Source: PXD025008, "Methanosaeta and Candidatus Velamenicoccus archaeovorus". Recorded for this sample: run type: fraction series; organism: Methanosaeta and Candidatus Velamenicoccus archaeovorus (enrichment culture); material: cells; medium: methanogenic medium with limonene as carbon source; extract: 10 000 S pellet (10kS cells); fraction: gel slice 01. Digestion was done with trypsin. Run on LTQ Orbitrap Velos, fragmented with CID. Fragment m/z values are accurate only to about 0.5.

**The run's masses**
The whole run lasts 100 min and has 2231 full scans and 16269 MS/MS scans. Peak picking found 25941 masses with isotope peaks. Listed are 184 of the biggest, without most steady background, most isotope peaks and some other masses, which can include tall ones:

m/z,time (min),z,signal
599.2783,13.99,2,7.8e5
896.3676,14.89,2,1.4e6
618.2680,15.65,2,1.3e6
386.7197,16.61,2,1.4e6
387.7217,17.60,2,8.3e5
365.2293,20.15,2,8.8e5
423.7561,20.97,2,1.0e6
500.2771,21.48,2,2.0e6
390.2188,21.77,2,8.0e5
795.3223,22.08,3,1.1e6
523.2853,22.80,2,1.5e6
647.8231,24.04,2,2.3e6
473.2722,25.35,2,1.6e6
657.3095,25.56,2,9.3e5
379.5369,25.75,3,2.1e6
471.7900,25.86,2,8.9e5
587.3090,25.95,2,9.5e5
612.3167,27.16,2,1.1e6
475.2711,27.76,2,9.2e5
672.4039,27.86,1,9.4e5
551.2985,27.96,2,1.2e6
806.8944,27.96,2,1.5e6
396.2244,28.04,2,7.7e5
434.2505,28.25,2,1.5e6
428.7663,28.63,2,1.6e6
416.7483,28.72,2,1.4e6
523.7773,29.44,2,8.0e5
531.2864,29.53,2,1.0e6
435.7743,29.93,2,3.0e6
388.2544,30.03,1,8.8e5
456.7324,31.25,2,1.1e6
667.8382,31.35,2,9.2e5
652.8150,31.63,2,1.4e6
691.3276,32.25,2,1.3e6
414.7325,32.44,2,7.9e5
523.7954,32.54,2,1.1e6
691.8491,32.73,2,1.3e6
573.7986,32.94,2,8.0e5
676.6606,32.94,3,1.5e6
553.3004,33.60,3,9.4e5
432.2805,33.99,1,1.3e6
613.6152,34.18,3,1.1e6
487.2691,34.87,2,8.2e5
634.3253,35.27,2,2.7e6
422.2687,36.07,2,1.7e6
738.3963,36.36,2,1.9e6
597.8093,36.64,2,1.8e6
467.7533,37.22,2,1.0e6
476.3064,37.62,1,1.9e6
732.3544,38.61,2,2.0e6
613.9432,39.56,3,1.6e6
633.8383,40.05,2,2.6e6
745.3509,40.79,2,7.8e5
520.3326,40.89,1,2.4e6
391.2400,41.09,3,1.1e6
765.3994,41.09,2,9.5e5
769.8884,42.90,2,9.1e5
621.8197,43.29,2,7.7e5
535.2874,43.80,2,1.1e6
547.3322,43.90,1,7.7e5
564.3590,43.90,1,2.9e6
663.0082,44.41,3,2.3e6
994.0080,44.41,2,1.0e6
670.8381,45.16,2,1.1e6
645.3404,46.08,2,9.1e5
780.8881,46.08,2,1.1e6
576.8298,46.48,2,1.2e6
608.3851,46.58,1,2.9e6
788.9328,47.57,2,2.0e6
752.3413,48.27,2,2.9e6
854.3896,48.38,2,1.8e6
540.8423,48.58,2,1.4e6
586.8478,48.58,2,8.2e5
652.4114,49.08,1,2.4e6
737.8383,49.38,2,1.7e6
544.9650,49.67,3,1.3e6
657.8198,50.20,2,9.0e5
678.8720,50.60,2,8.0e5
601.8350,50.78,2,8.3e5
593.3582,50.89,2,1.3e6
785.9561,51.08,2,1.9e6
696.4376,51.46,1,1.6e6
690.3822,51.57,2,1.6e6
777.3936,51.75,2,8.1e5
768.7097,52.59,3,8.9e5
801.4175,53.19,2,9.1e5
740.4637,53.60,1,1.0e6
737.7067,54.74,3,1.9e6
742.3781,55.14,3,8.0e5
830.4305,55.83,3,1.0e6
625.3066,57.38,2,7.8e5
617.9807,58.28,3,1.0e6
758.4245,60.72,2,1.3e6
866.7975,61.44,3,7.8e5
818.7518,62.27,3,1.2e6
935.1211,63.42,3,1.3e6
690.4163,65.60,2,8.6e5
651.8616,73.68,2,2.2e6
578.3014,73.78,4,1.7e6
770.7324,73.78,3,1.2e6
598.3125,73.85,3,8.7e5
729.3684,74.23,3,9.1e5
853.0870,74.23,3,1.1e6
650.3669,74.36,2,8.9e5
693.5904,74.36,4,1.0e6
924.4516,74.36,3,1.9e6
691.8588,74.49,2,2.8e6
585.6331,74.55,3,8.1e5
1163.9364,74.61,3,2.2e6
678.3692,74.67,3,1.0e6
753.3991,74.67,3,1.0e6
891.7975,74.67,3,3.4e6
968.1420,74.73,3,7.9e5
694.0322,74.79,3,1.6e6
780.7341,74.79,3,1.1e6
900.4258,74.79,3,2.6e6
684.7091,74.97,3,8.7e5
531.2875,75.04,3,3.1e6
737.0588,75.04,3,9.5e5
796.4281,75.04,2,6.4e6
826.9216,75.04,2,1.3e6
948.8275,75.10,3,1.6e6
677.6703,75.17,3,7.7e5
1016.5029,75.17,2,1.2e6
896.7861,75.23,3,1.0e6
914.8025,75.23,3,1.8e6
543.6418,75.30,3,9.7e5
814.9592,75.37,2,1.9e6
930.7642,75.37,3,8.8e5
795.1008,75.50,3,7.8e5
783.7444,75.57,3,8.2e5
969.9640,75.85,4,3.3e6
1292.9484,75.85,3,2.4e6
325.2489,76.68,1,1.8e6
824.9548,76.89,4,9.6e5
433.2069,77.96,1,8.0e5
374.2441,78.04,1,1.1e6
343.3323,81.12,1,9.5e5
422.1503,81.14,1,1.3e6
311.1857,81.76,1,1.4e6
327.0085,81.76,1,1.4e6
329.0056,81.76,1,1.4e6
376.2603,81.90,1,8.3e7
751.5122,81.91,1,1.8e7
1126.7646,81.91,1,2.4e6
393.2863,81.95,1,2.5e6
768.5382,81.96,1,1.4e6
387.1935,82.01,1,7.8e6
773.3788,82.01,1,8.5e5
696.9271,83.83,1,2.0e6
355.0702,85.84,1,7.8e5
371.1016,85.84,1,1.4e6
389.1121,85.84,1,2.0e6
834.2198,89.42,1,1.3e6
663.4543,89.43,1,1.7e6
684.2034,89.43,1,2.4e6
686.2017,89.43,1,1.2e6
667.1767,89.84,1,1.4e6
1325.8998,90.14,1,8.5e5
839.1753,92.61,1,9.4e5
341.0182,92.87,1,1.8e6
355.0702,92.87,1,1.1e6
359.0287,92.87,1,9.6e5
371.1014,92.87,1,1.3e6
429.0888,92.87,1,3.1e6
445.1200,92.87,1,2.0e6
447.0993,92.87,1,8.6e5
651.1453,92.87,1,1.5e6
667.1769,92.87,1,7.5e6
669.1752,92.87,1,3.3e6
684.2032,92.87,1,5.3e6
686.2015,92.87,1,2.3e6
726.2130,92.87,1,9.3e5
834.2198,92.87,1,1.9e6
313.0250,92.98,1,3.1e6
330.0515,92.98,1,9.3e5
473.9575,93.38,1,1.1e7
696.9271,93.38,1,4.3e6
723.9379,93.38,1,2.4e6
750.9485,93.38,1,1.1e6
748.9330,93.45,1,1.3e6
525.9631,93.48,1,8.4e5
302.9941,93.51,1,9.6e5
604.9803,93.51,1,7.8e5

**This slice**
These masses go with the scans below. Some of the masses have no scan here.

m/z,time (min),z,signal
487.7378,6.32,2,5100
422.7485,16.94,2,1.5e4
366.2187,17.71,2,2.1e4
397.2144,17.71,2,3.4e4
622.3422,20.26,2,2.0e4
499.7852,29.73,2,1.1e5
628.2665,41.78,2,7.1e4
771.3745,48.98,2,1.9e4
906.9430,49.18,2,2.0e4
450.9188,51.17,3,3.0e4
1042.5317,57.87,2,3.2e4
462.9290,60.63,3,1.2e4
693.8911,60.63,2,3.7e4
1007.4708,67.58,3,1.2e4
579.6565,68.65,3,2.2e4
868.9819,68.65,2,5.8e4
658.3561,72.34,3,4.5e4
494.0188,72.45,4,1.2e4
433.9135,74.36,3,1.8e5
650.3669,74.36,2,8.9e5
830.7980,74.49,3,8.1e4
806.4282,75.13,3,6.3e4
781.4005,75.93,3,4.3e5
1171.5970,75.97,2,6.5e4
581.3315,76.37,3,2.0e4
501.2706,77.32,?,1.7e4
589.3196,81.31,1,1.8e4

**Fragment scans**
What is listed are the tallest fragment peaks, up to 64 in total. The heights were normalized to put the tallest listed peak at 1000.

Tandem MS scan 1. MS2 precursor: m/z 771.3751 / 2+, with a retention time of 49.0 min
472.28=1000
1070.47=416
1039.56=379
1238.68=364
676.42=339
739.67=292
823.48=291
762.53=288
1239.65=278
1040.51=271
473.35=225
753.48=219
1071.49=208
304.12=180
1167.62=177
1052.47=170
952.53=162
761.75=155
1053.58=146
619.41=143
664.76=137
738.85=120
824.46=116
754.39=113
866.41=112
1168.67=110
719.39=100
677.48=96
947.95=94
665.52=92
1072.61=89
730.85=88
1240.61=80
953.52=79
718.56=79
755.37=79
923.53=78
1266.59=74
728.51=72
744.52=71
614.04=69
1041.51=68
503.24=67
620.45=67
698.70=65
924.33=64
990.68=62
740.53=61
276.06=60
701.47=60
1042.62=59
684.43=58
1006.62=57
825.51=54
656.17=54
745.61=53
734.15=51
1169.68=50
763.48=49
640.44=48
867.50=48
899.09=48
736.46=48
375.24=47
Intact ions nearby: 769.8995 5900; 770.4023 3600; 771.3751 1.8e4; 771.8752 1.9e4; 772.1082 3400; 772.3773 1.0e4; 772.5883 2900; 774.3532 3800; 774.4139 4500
Matched peaks: y4 472.28 | y5 619.41 | y6 676.42 | y7 823.48 | y8 952.53 | y9 1039.56 | y10 1167.62 | y11 1238.68 | b3 304.12 | b5 503.24 | b7 719.39 | b8 866.41 | b9 923.53 | b10 1070.47 | b12 1266.59 | b7-H2O 701.47 | b10-H2O 1052.47 | precursor-H2O^2+ 762.53 | y4 isotope 473.35 | y5 isotope 620.45 | y6 isotope 677.48 | y7 isotope 824.46 | b8 isotope 867.50 | y8 isotope 953.52 | y9 isotope 1040.51 | b10 isotope 1071.49 | y10 isotope 1168.67 | y11 isotope 1239.65
Top hit: M(+15.99)GVAQSEFGFPVTR - 0.99

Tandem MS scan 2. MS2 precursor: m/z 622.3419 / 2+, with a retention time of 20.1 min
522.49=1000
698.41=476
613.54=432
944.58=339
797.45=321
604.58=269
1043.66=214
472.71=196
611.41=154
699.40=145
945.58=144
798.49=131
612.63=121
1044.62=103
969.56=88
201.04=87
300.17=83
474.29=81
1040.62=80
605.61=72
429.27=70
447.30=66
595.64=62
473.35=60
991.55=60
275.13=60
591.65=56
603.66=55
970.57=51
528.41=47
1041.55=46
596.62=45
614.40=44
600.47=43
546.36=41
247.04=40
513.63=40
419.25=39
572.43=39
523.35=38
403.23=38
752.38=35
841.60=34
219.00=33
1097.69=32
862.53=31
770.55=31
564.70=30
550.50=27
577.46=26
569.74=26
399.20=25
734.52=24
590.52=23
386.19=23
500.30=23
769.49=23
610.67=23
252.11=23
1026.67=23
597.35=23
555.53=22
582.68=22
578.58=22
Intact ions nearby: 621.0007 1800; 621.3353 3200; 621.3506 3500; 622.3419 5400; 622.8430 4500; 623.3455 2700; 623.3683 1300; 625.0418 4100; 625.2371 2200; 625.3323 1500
Matched peaks: y3 275.13 | y4 403.23 | y5 474.29 | y6 611.41 | y7 698.41 | y8 797.45 | y9 944.58 | y9^2+ 472.71 | y10 1043.66 | y10^2+ 522.49 | b2 201.04 | b3 300.17 | b4 447.30 | b5 546.36 | b7 770.55 | b8 841.60 | b9 969.56 | b10 1040.62 | b11 1097.69 | y10-NH3 1026.67 | b4-H2O 429.27 | b5-H2O 528.41 | b7-H2O 752.38 | a4 419.25 | precursor-H2O^2+ 613.54 | y7 isotope 699.40 | y8 isotope 798.49 | y9 isotope 945.58 | b9 isotope 970.57 | b10 isotope 1041.55 | y10 isotope 1044.62
Top hit: TVVFVSHAQAGK - 0.99

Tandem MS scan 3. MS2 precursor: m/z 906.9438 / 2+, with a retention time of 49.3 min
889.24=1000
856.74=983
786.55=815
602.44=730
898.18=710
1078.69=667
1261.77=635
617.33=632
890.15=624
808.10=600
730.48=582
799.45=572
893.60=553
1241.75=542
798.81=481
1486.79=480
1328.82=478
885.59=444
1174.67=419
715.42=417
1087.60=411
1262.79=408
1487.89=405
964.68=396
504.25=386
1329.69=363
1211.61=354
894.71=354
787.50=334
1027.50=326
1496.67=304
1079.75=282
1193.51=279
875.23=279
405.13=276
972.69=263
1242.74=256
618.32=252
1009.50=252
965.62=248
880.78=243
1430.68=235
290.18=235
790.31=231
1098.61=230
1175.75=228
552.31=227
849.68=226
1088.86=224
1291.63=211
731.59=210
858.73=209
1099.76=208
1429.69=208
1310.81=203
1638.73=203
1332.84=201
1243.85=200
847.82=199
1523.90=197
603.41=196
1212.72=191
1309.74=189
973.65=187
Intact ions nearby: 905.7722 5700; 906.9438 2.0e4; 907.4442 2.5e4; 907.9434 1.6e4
Matched peaks: y6 602.44 | y7 715.42 | y8 786.55 | y9 885.59 | y10 972.69 | y11 1087.60 | y12 1174.67 | y13 1261.77 | y14 1332.84 | b5 552.31 | b10 1027.50 | b11 1098.61 | b12 1211.61 | b15 1496.67 | b17 1638.73 | b10-H2O 1009.50 | precursor-H2O^2+ 898.18 | y6 isotope 603.41 | y8 isotope 787.50 | y10 isotope 973.65 | y12 isotope 1175.75 | b12 isotope 1212.72 | y13 isotope 1262.79
Top hit: GYM(+15.99)LASSDSVAIDAVAAR - 0.99

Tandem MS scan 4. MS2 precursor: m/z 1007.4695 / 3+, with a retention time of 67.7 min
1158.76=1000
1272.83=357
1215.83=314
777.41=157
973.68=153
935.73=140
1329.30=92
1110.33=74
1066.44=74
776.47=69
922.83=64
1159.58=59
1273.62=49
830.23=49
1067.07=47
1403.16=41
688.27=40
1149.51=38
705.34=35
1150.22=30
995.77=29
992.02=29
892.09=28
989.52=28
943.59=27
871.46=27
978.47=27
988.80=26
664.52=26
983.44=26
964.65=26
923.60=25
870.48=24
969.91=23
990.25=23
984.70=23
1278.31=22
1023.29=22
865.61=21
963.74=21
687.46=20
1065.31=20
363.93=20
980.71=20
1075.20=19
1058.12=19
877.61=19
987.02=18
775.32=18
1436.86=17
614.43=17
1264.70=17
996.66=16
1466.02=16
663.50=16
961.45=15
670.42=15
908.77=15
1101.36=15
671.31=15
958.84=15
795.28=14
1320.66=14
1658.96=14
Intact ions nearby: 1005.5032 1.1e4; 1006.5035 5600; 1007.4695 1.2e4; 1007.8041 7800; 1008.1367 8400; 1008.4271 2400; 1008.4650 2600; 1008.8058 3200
Matched peaks: y8 870.48 | y9 983.44 | y15^2+ 830.23 | y16^2+ 922.83 | y17^2+ 973.68 | y18^2+ 1066.44 | y19^2+ 1110.33 | y20^2+ 1158.76 | y21^2+ 1215.83 | y22^2+ 1272.83 | y23^2+ 1329.30 | y24^3+ 935.73 | b6 705.34 | y17-H2O^2+ 964.65 | y20-H2O^2+ 1149.51 | b6-NH3 688.27 | b8-H2O 871.46
Top hit: TDFINNPSWTWTTTEQDIGSHTIEAR - 0.90

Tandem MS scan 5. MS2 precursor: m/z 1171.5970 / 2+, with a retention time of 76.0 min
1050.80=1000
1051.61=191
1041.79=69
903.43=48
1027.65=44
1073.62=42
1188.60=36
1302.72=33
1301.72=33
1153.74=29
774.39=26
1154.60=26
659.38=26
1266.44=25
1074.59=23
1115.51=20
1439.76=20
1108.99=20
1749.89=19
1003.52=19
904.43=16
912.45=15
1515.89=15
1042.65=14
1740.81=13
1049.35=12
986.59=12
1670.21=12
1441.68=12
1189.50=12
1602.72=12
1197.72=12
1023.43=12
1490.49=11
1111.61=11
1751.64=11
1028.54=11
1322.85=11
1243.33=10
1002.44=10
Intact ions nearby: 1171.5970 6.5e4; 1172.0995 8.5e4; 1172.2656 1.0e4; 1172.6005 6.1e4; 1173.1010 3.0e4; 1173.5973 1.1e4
Matched peaks: y6 659.38 | y7 774.39 | y8 903.43 | y10 1073.62 | y11 1188.60 | y12 1301.72 | y20^2+ 1050.80 | b14 1439.76 | y8 isotope 904.43 | y10 isotope 1074.59 | y11 isotope 1189.50 | y12 isotope 1302.72
Top hit: LEPGPVFSTILDAVEDAQVEGR - 0.99

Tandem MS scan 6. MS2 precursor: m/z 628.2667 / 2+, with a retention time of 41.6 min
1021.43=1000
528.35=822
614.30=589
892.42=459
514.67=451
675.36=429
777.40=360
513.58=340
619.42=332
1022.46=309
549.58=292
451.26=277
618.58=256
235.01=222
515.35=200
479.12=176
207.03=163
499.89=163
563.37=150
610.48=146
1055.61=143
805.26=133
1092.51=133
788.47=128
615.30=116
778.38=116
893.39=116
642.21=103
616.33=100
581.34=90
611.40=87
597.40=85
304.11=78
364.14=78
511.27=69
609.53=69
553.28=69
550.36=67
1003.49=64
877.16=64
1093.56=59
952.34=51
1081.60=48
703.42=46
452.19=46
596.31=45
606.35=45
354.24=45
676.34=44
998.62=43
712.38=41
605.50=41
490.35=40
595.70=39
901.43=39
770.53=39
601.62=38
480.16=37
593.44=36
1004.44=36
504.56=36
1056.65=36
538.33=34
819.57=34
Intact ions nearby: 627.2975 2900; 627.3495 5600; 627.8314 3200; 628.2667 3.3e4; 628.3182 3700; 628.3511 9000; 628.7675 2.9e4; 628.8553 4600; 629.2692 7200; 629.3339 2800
Matched peaks: y2 304.11 | y3 451.26 | y4 614.30 | y5 777.40 | y6 892.42 | y7 1021.43 | y7^2+ 511.27 | y8 1092.51 | b2 235.01 | b3 364.14 | b4 479.12 | b5 642.21 | b6 805.26 | b7 952.34 | y4-H2O 596.31 | y7-H2O 1003.49 | a2 207.03 | precursor-H2O^2+ 619.42 | y3 isotope 452.19 | b4 isotope 480.16 | y4 isotope 615.30 | y5 isotope 778.38 | y6 isotope 893.39 | y7 isotope 1022.46 | y8 isotope 1093.56
Top hit: YAEDYYFER - 0.99

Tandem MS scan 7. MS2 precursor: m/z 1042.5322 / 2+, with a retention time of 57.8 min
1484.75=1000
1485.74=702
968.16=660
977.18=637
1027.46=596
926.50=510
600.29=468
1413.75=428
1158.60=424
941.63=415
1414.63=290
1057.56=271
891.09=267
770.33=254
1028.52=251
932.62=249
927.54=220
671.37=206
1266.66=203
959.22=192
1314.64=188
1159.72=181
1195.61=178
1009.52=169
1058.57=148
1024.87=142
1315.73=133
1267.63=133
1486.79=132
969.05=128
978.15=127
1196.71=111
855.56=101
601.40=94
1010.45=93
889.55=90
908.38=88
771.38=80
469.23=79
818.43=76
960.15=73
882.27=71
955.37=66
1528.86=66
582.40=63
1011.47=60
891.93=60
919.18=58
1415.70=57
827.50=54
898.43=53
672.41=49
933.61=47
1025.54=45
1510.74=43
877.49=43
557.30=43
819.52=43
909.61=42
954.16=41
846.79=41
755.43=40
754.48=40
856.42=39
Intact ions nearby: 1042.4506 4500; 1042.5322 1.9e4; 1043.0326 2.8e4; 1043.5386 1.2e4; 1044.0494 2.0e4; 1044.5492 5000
Matched peaks: y6 600.29 | y8 818.43 | y9 889.55 | y11 1057.56 | y12 1158.60 | y14 1314.64 | y15 1413.75 | b6 557.30 | b9 770.33 | b10 827.50 | b11 926.50 | b12 1027.46 | b14 1195.61 | b15 1266.66 | b17 1484.75 | b19^2+ 855.56 | b20^2+ 891.09 | b21^2+ 941.63 | b22^2+ 977.18 | y6-H2O 582.40 | y17-NH3 1510.74 | b11-H2O 908.38 | b12-H2O 1009.52 | a11 898.43 | y7 or b8 671.37 | y6 isotope 601.40 | b9 isotope 771.38 | y8 isotope 819.52 | b11 isotope 927.54 | b12-H2O isotope 1010.45 | b12 isotope 1028.52 | y11 isotope 1058.57 | y12 isotope 1159.72 | b14 isotope 1196.71 | b15 isotope 1267.63 | y14 isotope 1315.73 | y15 isotope 1414.63 | b17 isotope 1485.74
Top hit: AGGHSFGGVGVTPAAFAPQATAI - 0.99

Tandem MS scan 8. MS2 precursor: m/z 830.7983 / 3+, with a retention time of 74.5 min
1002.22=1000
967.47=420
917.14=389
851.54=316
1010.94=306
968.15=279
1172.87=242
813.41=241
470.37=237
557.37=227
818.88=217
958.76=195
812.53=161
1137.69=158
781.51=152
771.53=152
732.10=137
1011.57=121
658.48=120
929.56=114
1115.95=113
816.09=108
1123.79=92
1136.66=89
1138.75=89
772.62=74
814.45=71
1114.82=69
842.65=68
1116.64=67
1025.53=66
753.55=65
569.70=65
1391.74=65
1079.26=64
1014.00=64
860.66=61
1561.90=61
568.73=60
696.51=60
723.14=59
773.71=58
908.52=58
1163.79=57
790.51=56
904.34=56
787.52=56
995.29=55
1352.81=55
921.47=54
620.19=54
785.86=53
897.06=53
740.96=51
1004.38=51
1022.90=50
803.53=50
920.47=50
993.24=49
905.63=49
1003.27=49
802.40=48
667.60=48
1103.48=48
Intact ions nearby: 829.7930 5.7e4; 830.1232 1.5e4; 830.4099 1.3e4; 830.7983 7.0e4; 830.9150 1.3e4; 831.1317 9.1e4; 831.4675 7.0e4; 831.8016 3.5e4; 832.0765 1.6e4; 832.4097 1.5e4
Matched peaks: y4 470.37 | y5 557.37 | y6 658.48 | y7 771.53 | y8 842.65 | y9 929.56 | y22^2+ 1079.26 | b14 1391.74 | b14^2+ 696.51 | b15^2+ 732.10 | b16 1561.90 | b16^2+ 781.51 | b18^2+ 860.66 | b19^2+ 917.14 | b20^2+ 967.47 | b21^2+ 1010.94 | b23^2+ 1115.95 | b24^2+ 1172.87 | y7-H2O 753.55 | y16-H2O^2+ 790.51 | b17-H2O^2+ 816.09 | b18-H2O^2+ 851.54 | b20-H2O^2+ 958.76 | b21-H2O^2+ 1002.22
Top hit: YAVLTNSGSSANLLAVSALTSPLLK - 0.90

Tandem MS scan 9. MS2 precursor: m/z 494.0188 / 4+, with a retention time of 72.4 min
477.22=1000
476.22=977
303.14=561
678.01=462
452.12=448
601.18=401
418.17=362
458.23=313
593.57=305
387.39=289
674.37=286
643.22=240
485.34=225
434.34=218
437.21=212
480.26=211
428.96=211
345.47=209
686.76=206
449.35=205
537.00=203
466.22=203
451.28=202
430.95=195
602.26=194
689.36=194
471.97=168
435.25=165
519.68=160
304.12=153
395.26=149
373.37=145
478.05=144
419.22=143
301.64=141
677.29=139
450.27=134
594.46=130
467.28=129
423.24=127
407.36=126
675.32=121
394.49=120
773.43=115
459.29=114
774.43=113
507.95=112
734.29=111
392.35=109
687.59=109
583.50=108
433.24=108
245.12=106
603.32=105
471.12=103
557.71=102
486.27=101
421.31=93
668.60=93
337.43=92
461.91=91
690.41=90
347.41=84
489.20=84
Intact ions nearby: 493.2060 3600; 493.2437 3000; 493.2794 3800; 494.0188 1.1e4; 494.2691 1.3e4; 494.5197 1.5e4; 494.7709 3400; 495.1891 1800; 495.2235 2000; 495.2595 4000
Matched peaks: y2 303.14 | y3 418.17 | y4 489.20 | y5 602.26 | y6 689.36 | y9^2+ 507.95 | y11^2+ 601.18 | b6 674.37 | b7 773.43 | b9^2+ 480.26 | b10^2+ 537.00 | b11^2+ 593.57 | y3 isotope 419.22 | b6 isotope 675.32 | y6 isotope 690.41
Top hit: DTKEEAVSVLLVSIADQR - 0.99

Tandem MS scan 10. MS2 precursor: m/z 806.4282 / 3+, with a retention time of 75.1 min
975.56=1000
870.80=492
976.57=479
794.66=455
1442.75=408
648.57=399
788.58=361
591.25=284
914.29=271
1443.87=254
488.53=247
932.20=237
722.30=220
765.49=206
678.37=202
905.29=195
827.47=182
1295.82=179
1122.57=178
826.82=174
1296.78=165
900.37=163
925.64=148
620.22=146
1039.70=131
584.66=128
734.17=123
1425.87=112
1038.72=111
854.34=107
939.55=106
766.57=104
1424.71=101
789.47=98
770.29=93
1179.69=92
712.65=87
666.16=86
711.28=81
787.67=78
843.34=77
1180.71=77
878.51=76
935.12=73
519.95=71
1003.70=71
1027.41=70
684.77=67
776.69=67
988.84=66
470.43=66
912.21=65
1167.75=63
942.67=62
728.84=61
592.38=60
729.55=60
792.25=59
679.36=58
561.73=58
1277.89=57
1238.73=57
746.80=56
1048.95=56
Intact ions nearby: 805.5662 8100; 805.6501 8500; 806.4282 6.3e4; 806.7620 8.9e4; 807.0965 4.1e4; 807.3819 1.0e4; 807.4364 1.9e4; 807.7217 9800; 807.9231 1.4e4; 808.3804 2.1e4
Matched peaks: y5 591.25 | y6 678.37 | y7 765.49 | y8 878.51 | y9 975.56 | y9^2+ 488.53 | y10 1122.57 | y11 1179.69 | y14^2+ 746.80 | y16^2+ 854.34 | y18^2+ 932.20 | y19^2+ 988.84 | b9 925.64 | b10 1038.72 | b11 1167.75 | b11^2+ 584.66 | b12 1238.73 | b12^2+ 620.22 | b13 1295.82 | b13^2+ 648.57 | b14 1442.75 | b14^2+ 722.30 | b17^2+ 870.80 | b18^2+ 914.29 | b14-NH3 1425.87 | b18-H2O^2+ 905.29 | y5 isotope 592.38 | y6 isotope 679.36 | y7 isotope 766.57 | y9 isotope 976.57 | y11 isotope 1180.71 | b13 isotope 1296.78 | b14 isotope 1443.87
Top hit: QLVTLGVDVIEAGFPISSPGDFR - 0.98

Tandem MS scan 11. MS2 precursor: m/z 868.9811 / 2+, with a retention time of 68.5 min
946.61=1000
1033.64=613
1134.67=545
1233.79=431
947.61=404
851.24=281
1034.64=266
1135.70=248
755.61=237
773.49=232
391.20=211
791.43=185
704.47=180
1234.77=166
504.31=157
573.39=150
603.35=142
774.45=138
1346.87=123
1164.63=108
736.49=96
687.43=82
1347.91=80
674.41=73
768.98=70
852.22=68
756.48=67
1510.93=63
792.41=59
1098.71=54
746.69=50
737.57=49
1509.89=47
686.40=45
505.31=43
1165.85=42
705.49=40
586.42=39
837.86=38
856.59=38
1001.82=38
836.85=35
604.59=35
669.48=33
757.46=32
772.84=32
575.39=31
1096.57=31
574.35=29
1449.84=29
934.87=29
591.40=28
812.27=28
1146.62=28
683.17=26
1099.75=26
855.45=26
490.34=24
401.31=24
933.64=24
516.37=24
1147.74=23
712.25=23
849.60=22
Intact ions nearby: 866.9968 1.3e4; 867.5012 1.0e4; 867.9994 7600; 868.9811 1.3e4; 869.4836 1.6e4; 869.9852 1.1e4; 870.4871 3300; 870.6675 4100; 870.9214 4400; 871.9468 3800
Matched peaks: y3 401.31 | y4 516.37 | y5 573.39 | y6 736.49 | y7 849.60 | y8 946.61 | y9 1033.64 | y10 1134.67 | y11 1233.79 | y12 1346.87 | y13 1509.89 | y13^2+ 755.61 | b3 391.20 | b4 504.31 | b5 603.35 | b6 704.47 | b7 791.43 | b10 1164.63 | b13 1449.84 | b5-NH3 586.42 | b6-H2O 686.40 | b6-NH3 687.43 | b7-H2O 773.49 | b10-H2O 1146.62 | a5 575.39 | b4 isotope 505.31 | y5 isotope 574.35 | b6 isotope 705.49 | y6 isotope 737.57 | b7 isotope 792.41 | y8 isotope 947.61 | y9 isotope 1034.64 | y10 isotope 1135.70 | y11 isotope 1234.77 | y12 isotope 1347.91
Top hit: NIYIVTSPLYGDIIR - 0.99

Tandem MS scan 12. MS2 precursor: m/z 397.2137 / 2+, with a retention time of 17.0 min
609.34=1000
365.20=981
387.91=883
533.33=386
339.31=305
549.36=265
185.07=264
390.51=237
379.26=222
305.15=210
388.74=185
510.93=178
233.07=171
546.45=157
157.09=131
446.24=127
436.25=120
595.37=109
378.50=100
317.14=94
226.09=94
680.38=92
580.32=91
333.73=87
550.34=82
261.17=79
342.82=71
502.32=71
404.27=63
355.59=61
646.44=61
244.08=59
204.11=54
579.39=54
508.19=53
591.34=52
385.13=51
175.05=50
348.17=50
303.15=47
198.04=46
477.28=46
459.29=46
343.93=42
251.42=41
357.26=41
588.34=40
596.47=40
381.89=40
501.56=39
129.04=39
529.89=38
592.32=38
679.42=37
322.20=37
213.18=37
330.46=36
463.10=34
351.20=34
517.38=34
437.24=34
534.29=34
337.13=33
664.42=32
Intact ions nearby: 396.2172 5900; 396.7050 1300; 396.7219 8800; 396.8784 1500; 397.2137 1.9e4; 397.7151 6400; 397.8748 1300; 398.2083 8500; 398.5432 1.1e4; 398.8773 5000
Matched peaks: y1 175.05 | y3 317.14 | y4 446.24 | y5 609.34 | y5^2+ 305.15 | y6 680.38 | b2 185.07 | b3 348.17 | b4 477.28 | b4-H2O 459.29 | y1-H2O or a2 157.09 | precursor-H2O^2+ 387.91
Top hit: LAYEAAR - 0.80

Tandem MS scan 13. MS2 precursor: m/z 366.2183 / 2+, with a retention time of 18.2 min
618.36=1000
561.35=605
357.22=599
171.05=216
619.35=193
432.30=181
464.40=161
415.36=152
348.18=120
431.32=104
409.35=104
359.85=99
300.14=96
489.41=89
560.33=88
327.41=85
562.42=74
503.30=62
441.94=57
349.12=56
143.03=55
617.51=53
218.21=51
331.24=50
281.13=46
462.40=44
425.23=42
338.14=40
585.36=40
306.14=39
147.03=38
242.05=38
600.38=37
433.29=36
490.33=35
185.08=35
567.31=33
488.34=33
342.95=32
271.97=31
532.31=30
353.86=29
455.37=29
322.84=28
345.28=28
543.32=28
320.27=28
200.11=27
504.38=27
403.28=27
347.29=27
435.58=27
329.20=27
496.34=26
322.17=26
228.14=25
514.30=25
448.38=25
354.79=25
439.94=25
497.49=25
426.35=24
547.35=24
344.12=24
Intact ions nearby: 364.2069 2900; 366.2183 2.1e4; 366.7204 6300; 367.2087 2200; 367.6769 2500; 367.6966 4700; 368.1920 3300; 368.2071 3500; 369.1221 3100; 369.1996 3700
Matched peaks: y1 147.03 | y2 218.21 | y3 331.24 | y4 432.30 | y5 561.35 | y6 618.36 | b2 171.05 | b3 300.14 | b5 514.30 | b6 585.36 | y2-H2O 200.11 | y4-NH3 415.36 | y5-H2O 543.32 | y6-H2O 600.38 | b5-H2O 496.34 | b6-H2O 567.31 | precursor-H2O^2+ 357.22 | y4 isotope 433.29 | y5 isotope 562.42 | y6 isotope 619.35
Top hit: LGETLAK - 0.95

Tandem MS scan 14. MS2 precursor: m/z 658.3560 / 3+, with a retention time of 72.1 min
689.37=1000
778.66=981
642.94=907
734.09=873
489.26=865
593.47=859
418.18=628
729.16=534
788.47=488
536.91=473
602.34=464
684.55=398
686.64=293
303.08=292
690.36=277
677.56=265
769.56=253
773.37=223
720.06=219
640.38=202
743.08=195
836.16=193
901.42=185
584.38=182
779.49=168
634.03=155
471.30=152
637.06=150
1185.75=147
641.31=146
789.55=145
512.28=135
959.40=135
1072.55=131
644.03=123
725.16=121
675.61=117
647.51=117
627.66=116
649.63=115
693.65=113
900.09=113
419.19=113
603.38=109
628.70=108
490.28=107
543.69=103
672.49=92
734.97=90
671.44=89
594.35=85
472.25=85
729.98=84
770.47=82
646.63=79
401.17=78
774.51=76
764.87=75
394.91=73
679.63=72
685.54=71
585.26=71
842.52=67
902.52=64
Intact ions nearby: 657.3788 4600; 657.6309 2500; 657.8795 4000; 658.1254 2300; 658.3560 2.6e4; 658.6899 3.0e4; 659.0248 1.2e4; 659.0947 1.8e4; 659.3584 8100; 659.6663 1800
Same neutral mass as scan 9, at another charge and at about the same time. Shared peaks include scan 9's b7, b10^2+, b11^2+, y2, y3, y4, y5 and y6.
Matched peaks: y2 303.08 | y3 418.18 | y4 489.26 | y5 602.34 | y6 689.37 | y7 788.47 | y7^2+ 394.91 | y8 901.42 | b7 773.37 | b9 959.40 | b10 1072.55 | b10^2+ 536.91 | b11 1185.75 | b11^2+ 593.47 | b12^2+ 642.94 | b13^2+ 686.64 | b14^2+ 743.08 | b15^2+ 778.66 | b16^2+ 836.16 | b17^2+ 900.09 | y3-NH3 401.17 | b8-H2O 842.52 | b12-H2O^2+ 634.03 | b14-H2O^2+ 734.09 | b15-H2O^2+ 769.56 | b9-H2O^2+ or y4-H2O 471.30 | b11-H2O^2+ or y5-H2O 584.38 | b13-H2O^2+ or y13-NH3^2+ 677.56 | y3 isotope 419.19 | y4 isotope 490.28 | y5 isotope 603.38 | y6 isotope 690.36 | b7 isotope 774.51 | y7 isotope 789.55 | y8 isotope 902.52
Top hit: DTKEEAVSVLLVSIADQR - 0.99

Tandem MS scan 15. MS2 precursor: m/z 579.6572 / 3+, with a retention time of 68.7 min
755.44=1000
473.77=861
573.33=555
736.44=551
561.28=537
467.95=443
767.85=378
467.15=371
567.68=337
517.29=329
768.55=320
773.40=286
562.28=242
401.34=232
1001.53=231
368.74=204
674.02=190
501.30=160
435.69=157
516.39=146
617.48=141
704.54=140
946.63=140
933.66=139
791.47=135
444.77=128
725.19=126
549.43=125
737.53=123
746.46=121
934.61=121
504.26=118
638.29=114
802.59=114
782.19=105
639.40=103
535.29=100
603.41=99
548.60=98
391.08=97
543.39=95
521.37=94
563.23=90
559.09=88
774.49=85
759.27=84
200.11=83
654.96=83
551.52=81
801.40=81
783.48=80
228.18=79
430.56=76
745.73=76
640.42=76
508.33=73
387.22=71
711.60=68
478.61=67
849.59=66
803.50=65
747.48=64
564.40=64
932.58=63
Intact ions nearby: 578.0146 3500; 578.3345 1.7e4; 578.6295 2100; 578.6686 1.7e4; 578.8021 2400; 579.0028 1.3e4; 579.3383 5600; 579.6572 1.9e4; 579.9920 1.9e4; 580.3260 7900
Same neutral mass as scan 11, in a different charge state and at about the same time. The peaks in common include scan 11's b7, y3, y4, y5, y6, y7, y8 and y13^2+.
Matched peaks: y3 401.34 | y4 516.39 | y5 573.33 | y6 736.44 | y6^2+ 368.74 | y7 849.59 | y8 946.63 | y8^2+ 473.77 | y9^2+ 517.29 | y10^2+ 567.68 | y11^2+ 617.48 | y12^2+ 674.02 | y13^2+ 755.44 | b2 228.18 | b4 504.26 | b5 603.41 | b6 704.54 | b7 791.47 | b8^2+ 444.77 | b9 1001.53 | b9^2+ 501.30 | b14^2+ 782.19 | y9-H2O^2+ 508.33 | y13-H2O^2+ 746.46 | b7-H2O^2+ 387.22 | a2 200.11 | y6 isotope 737.53
Top hit: NIYIVTSPLYGDIIR - 0.99

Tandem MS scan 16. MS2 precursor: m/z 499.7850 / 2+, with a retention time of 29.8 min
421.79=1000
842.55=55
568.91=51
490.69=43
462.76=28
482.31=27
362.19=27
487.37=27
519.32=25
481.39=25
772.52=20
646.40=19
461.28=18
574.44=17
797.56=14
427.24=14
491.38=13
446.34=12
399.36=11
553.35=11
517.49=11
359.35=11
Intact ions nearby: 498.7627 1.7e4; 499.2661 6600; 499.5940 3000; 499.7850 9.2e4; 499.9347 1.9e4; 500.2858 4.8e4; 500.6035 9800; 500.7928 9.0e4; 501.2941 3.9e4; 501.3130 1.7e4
Matched peaks: y4 446.34 | y8 842.55 | y8^2+ 421.79 | b5 482.31 | b6 553.35
Top hit: GVPVEASLAR - 0.99

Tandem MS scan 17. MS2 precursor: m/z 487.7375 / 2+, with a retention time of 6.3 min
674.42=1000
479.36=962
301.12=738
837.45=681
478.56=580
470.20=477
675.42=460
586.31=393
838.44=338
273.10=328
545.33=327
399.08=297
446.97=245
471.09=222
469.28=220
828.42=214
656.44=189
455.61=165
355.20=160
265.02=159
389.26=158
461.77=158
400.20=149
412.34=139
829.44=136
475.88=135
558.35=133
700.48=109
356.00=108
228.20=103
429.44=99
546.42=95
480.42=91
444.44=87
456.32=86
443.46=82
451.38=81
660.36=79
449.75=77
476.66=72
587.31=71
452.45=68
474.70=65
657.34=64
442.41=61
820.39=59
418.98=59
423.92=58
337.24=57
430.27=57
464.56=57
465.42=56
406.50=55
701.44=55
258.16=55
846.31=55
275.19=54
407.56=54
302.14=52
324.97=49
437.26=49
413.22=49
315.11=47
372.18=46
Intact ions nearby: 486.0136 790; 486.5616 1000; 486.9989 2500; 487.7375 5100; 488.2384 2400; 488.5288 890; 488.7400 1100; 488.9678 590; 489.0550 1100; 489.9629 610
Matched peaks: y2 275.19 | y3 389.26 | y5 545.33 | y6 674.42 | y7 837.45 | b2 301.12 | b5 586.31 | b6 700.48 | b7 828.42 | y2-NH3 258.16 | y3-NH3 372.18 | y7-NH3 820.39 | b4-H2O 469.28 | a5 558.35 | a2 or y5^2+ 273.10 | precursor-H2O^2+ 478.56 | y5 isotope 546.42 | b5 isotope 587.31 | y6 isotope 675.42 | b6 isotope 701.44 | b7 isotope 829.44 | y7 isotope 838.44
Top hit: HYEGVNQK - 0.99

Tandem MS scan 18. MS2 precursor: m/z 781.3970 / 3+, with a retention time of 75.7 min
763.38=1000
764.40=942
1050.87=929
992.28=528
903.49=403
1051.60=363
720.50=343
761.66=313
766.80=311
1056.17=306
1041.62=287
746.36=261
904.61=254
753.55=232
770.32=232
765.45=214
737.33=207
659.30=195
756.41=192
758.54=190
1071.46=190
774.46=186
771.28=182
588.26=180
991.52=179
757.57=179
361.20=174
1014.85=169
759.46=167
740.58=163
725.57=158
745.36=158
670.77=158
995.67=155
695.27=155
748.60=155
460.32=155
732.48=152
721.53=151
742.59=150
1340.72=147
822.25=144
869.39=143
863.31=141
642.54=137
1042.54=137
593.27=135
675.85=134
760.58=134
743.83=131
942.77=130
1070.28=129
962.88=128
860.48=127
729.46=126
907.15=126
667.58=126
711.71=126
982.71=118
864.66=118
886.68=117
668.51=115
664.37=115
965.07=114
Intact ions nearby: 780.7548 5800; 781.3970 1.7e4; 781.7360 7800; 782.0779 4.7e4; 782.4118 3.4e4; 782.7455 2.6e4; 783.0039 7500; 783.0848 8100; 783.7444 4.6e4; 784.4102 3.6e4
The same neutral mass as scan 5, in a different charge state and at about the same time. Shared peaks include that scan's y6, y7, y8 and y20^2+.
Matched peaks: y3 361.20 | y4 460.32 | y5 588.26 | y6 659.30 | y7 774.46 | y8 903.49 | y14^2+ 758.54 | y20^2+ 1050.87 | b7 740.58 | b10 1041.62 | b13 1340.72 | b14^2+ 720.50 | b19^2+ 991.52 | b20^2+ 1056.17 | y7-H2O 756.41 | b19-H2O^2+ 982.71 | y8 isotope 904.61 | b10 isotope 1042.54
Top hit: LEPGPVFSTILDAVEDAQVEGR - 0.99

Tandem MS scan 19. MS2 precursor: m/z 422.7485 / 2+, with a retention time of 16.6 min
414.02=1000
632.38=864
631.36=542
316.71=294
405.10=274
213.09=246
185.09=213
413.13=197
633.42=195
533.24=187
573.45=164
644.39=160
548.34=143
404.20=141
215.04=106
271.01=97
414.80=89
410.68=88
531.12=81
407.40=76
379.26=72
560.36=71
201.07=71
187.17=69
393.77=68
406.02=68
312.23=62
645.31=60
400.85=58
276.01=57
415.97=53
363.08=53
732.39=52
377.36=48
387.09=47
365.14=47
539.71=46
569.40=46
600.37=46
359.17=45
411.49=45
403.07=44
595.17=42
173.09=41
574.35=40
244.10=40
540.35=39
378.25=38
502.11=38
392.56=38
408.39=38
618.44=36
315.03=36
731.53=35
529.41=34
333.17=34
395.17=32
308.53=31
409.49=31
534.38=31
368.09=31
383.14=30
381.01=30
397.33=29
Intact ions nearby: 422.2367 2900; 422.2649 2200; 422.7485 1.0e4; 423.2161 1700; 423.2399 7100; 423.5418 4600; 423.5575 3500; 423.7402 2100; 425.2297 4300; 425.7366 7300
Matched peaks: y2 276.01 | y3 405.10 | y4 533.24 | y5 632.38 | y5^2+ 316.71 | b2 213.09 | b3 312.23 | b5 569.40 | a2 185.09 | precursor-H2O^2+ 414.02 | y3 isotope 406.02 | y4 isotope 534.38 | y5 isotope 633.42
Top hit: LVVQETR - 0.80

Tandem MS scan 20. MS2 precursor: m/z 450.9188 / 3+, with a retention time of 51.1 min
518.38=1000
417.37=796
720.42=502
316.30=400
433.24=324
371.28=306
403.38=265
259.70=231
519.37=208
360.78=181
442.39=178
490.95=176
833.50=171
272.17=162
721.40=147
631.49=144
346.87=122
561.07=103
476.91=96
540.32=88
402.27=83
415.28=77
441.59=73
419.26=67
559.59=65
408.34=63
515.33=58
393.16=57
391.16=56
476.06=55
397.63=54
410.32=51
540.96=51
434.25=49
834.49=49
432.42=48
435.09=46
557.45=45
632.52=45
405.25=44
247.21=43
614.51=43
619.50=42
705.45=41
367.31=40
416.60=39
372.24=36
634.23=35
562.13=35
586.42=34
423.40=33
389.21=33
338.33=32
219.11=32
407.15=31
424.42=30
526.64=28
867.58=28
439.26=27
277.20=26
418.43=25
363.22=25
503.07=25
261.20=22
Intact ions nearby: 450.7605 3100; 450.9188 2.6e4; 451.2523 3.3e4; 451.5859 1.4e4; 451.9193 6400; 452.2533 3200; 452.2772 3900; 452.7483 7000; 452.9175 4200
Matched peaks: y2 272.17 | y3 371.28 | y4 518.38 | y4^2+ 259.70 | y5 631.49 | y5^2+ 316.30 | b5 557.45 | b6 720.42 | b6^2+ 360.78 | b7 833.50 | b7^2+ 417.37 | b8^2+ 490.95 | b9^2+ or b5-NH3 540.32 | y3 isotope 372.24 | y4 isotope 519.37 | y5 isotope 632.52 | b6 isotope 721.40 | b7 isotope 834.49
Top hit: AKDELYIFVPR - 0.99

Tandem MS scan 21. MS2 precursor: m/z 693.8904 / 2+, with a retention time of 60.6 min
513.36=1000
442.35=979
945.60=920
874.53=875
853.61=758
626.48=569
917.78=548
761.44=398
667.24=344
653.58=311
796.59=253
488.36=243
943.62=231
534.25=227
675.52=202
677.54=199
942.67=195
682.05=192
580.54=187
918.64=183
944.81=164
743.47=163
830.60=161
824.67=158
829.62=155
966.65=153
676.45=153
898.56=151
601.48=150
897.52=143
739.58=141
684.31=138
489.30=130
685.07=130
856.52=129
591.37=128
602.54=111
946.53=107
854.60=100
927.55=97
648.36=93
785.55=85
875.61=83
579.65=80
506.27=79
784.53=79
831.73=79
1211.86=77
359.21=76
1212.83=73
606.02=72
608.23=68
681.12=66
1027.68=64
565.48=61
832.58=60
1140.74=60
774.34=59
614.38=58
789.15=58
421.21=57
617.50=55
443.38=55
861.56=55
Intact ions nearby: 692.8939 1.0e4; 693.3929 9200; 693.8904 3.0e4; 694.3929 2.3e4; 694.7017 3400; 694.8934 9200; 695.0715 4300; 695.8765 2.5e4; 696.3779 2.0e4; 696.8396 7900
Matched peaks: y4 442.35 | y5 513.36 | y6 626.48 | y7 739.58 | y8 796.59 | y9 853.61 | y10 966.65 | y11^2+ 565.48 | b4 421.21 | b5 534.25 | b6 591.37 | b7 648.36 | b8 761.44 | b9 874.53 | b10 945.60 | b8-H2O 743.47 | b9-H2O 856.52 | b10-H2O 927.55 | a5 506.27 | y4 isotope 443.38 | y9 isotope 854.60 | b9 isotope 875.61 | b10 isotope 946.53
Top hit: GAEYLGGLIAPGLR - 0.99

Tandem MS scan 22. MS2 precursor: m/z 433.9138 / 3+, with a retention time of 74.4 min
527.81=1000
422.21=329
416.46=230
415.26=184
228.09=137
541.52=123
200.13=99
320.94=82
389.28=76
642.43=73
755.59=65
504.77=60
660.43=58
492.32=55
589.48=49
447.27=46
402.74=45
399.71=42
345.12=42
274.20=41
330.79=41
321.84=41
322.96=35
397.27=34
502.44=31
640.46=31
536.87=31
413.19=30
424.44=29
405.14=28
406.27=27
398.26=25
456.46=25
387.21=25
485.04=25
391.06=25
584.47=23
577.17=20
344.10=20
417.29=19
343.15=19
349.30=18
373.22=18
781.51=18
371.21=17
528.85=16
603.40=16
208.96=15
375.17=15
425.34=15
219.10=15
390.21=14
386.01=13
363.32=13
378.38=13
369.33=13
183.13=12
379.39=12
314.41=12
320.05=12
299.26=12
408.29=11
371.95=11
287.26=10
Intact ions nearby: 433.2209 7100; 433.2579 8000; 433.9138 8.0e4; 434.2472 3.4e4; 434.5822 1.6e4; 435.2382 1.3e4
Matched peaks: y2 274.20 | y3 389.28 | y4 502.44 | y6 660.43 | y6^2+ 330.79 | y7^2+ 387.21 | y10^2+ 536.87 | b2 228.09 | b6 640.46 | b6^2+ 320.94 | b9^2+ 456.46 | y6-H2O 642.43 | y10-H2O^2+ 527.81 | b4-NH3 397.27 | a2 200.13 | y3 isotope 390.21
Top hit: NLADIIGTLDVR - 0.99

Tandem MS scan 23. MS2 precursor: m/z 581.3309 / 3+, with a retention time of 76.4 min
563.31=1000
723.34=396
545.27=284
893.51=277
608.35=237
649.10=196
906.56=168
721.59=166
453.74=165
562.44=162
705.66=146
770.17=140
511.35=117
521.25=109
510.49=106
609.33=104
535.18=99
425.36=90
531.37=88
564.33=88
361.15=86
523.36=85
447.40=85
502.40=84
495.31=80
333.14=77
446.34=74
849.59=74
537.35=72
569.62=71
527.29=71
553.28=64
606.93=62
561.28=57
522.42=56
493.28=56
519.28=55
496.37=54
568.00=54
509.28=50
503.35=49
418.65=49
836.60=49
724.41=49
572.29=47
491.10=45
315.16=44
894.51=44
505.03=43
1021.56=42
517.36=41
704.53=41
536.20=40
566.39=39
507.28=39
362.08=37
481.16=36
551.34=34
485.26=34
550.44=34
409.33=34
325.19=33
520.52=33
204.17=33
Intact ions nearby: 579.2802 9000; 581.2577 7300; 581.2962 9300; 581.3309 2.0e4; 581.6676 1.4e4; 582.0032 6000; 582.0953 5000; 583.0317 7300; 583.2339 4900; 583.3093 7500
Matched peaks: y2 204.17 | y3 333.14 | y4 446.34 | y5 609.33 | y6 723.34 | y7 836.60 | y8 893.51 | y8^2+ 447.40 | y9 1021.56 | y9^2+ 511.35 | b3 325.19 | b5 495.31 | b6 608.35 | b7 721.59 | b8 849.59 | b8^2+ 425.36 | b9 906.56 | b9^2+ 453.74 | b10^2+ 510.49 | b12^2+ 649.10 | b13^2+ 705.66 | b14^2+ 770.17 | y3-H2O 315.16 | y9-H2O^2+ 502.40 | b7-NH3 704.53 | y6 isotope 724.41 | y8 isotope 894.51
Top hit: NPLGIILQGINYLEGK - 0.99

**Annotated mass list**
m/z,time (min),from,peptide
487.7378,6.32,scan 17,HYEGVNQK
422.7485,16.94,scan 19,LVVQETR (uncertain)
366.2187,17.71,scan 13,LGETLAK
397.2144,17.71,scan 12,LAYEAAR (uncertain)
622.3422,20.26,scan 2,TVVFVSHAQAGK
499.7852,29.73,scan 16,GVPVEASLAR
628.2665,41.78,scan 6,YAEDYYFER
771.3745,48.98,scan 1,M(+15.99)GVAQSEFGFPVTR
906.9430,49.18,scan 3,GYM(+15.99)LASSDSVAIDAVAAR
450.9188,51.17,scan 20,AKDELYIFVPR
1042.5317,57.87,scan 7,AGGHSFGGVGVTPAAFAPQATAI
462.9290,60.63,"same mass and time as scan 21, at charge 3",GAEYLGGLIAPGLR
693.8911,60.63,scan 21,GAEYLGGLIAPGLR
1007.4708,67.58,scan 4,TDFINNPSWTWTTTEQDIGSHTIEAR
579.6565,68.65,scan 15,NIYIVTSPLYGDIIR
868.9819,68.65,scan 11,NIYIVTSPLYGDIIR
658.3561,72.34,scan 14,DTKEEAVSVLLVSIADQR
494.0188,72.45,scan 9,DTKEEAVSVLLVSIADQR
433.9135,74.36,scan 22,NLADIIGTLDVR
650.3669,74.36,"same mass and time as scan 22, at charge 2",NLADIIGTLDVR
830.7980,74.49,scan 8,YAVLTNSGSSANLLAVSALTSPLLK
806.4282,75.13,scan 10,QLVTLGVDVIEAGFPISSPGDFR
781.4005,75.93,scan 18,LEPGPVFSTILDAVEDAQVEGR
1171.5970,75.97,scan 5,LEPGPVFSTILDAVEDAQVEGR
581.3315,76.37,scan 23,NPLGIILQGINYLEGK
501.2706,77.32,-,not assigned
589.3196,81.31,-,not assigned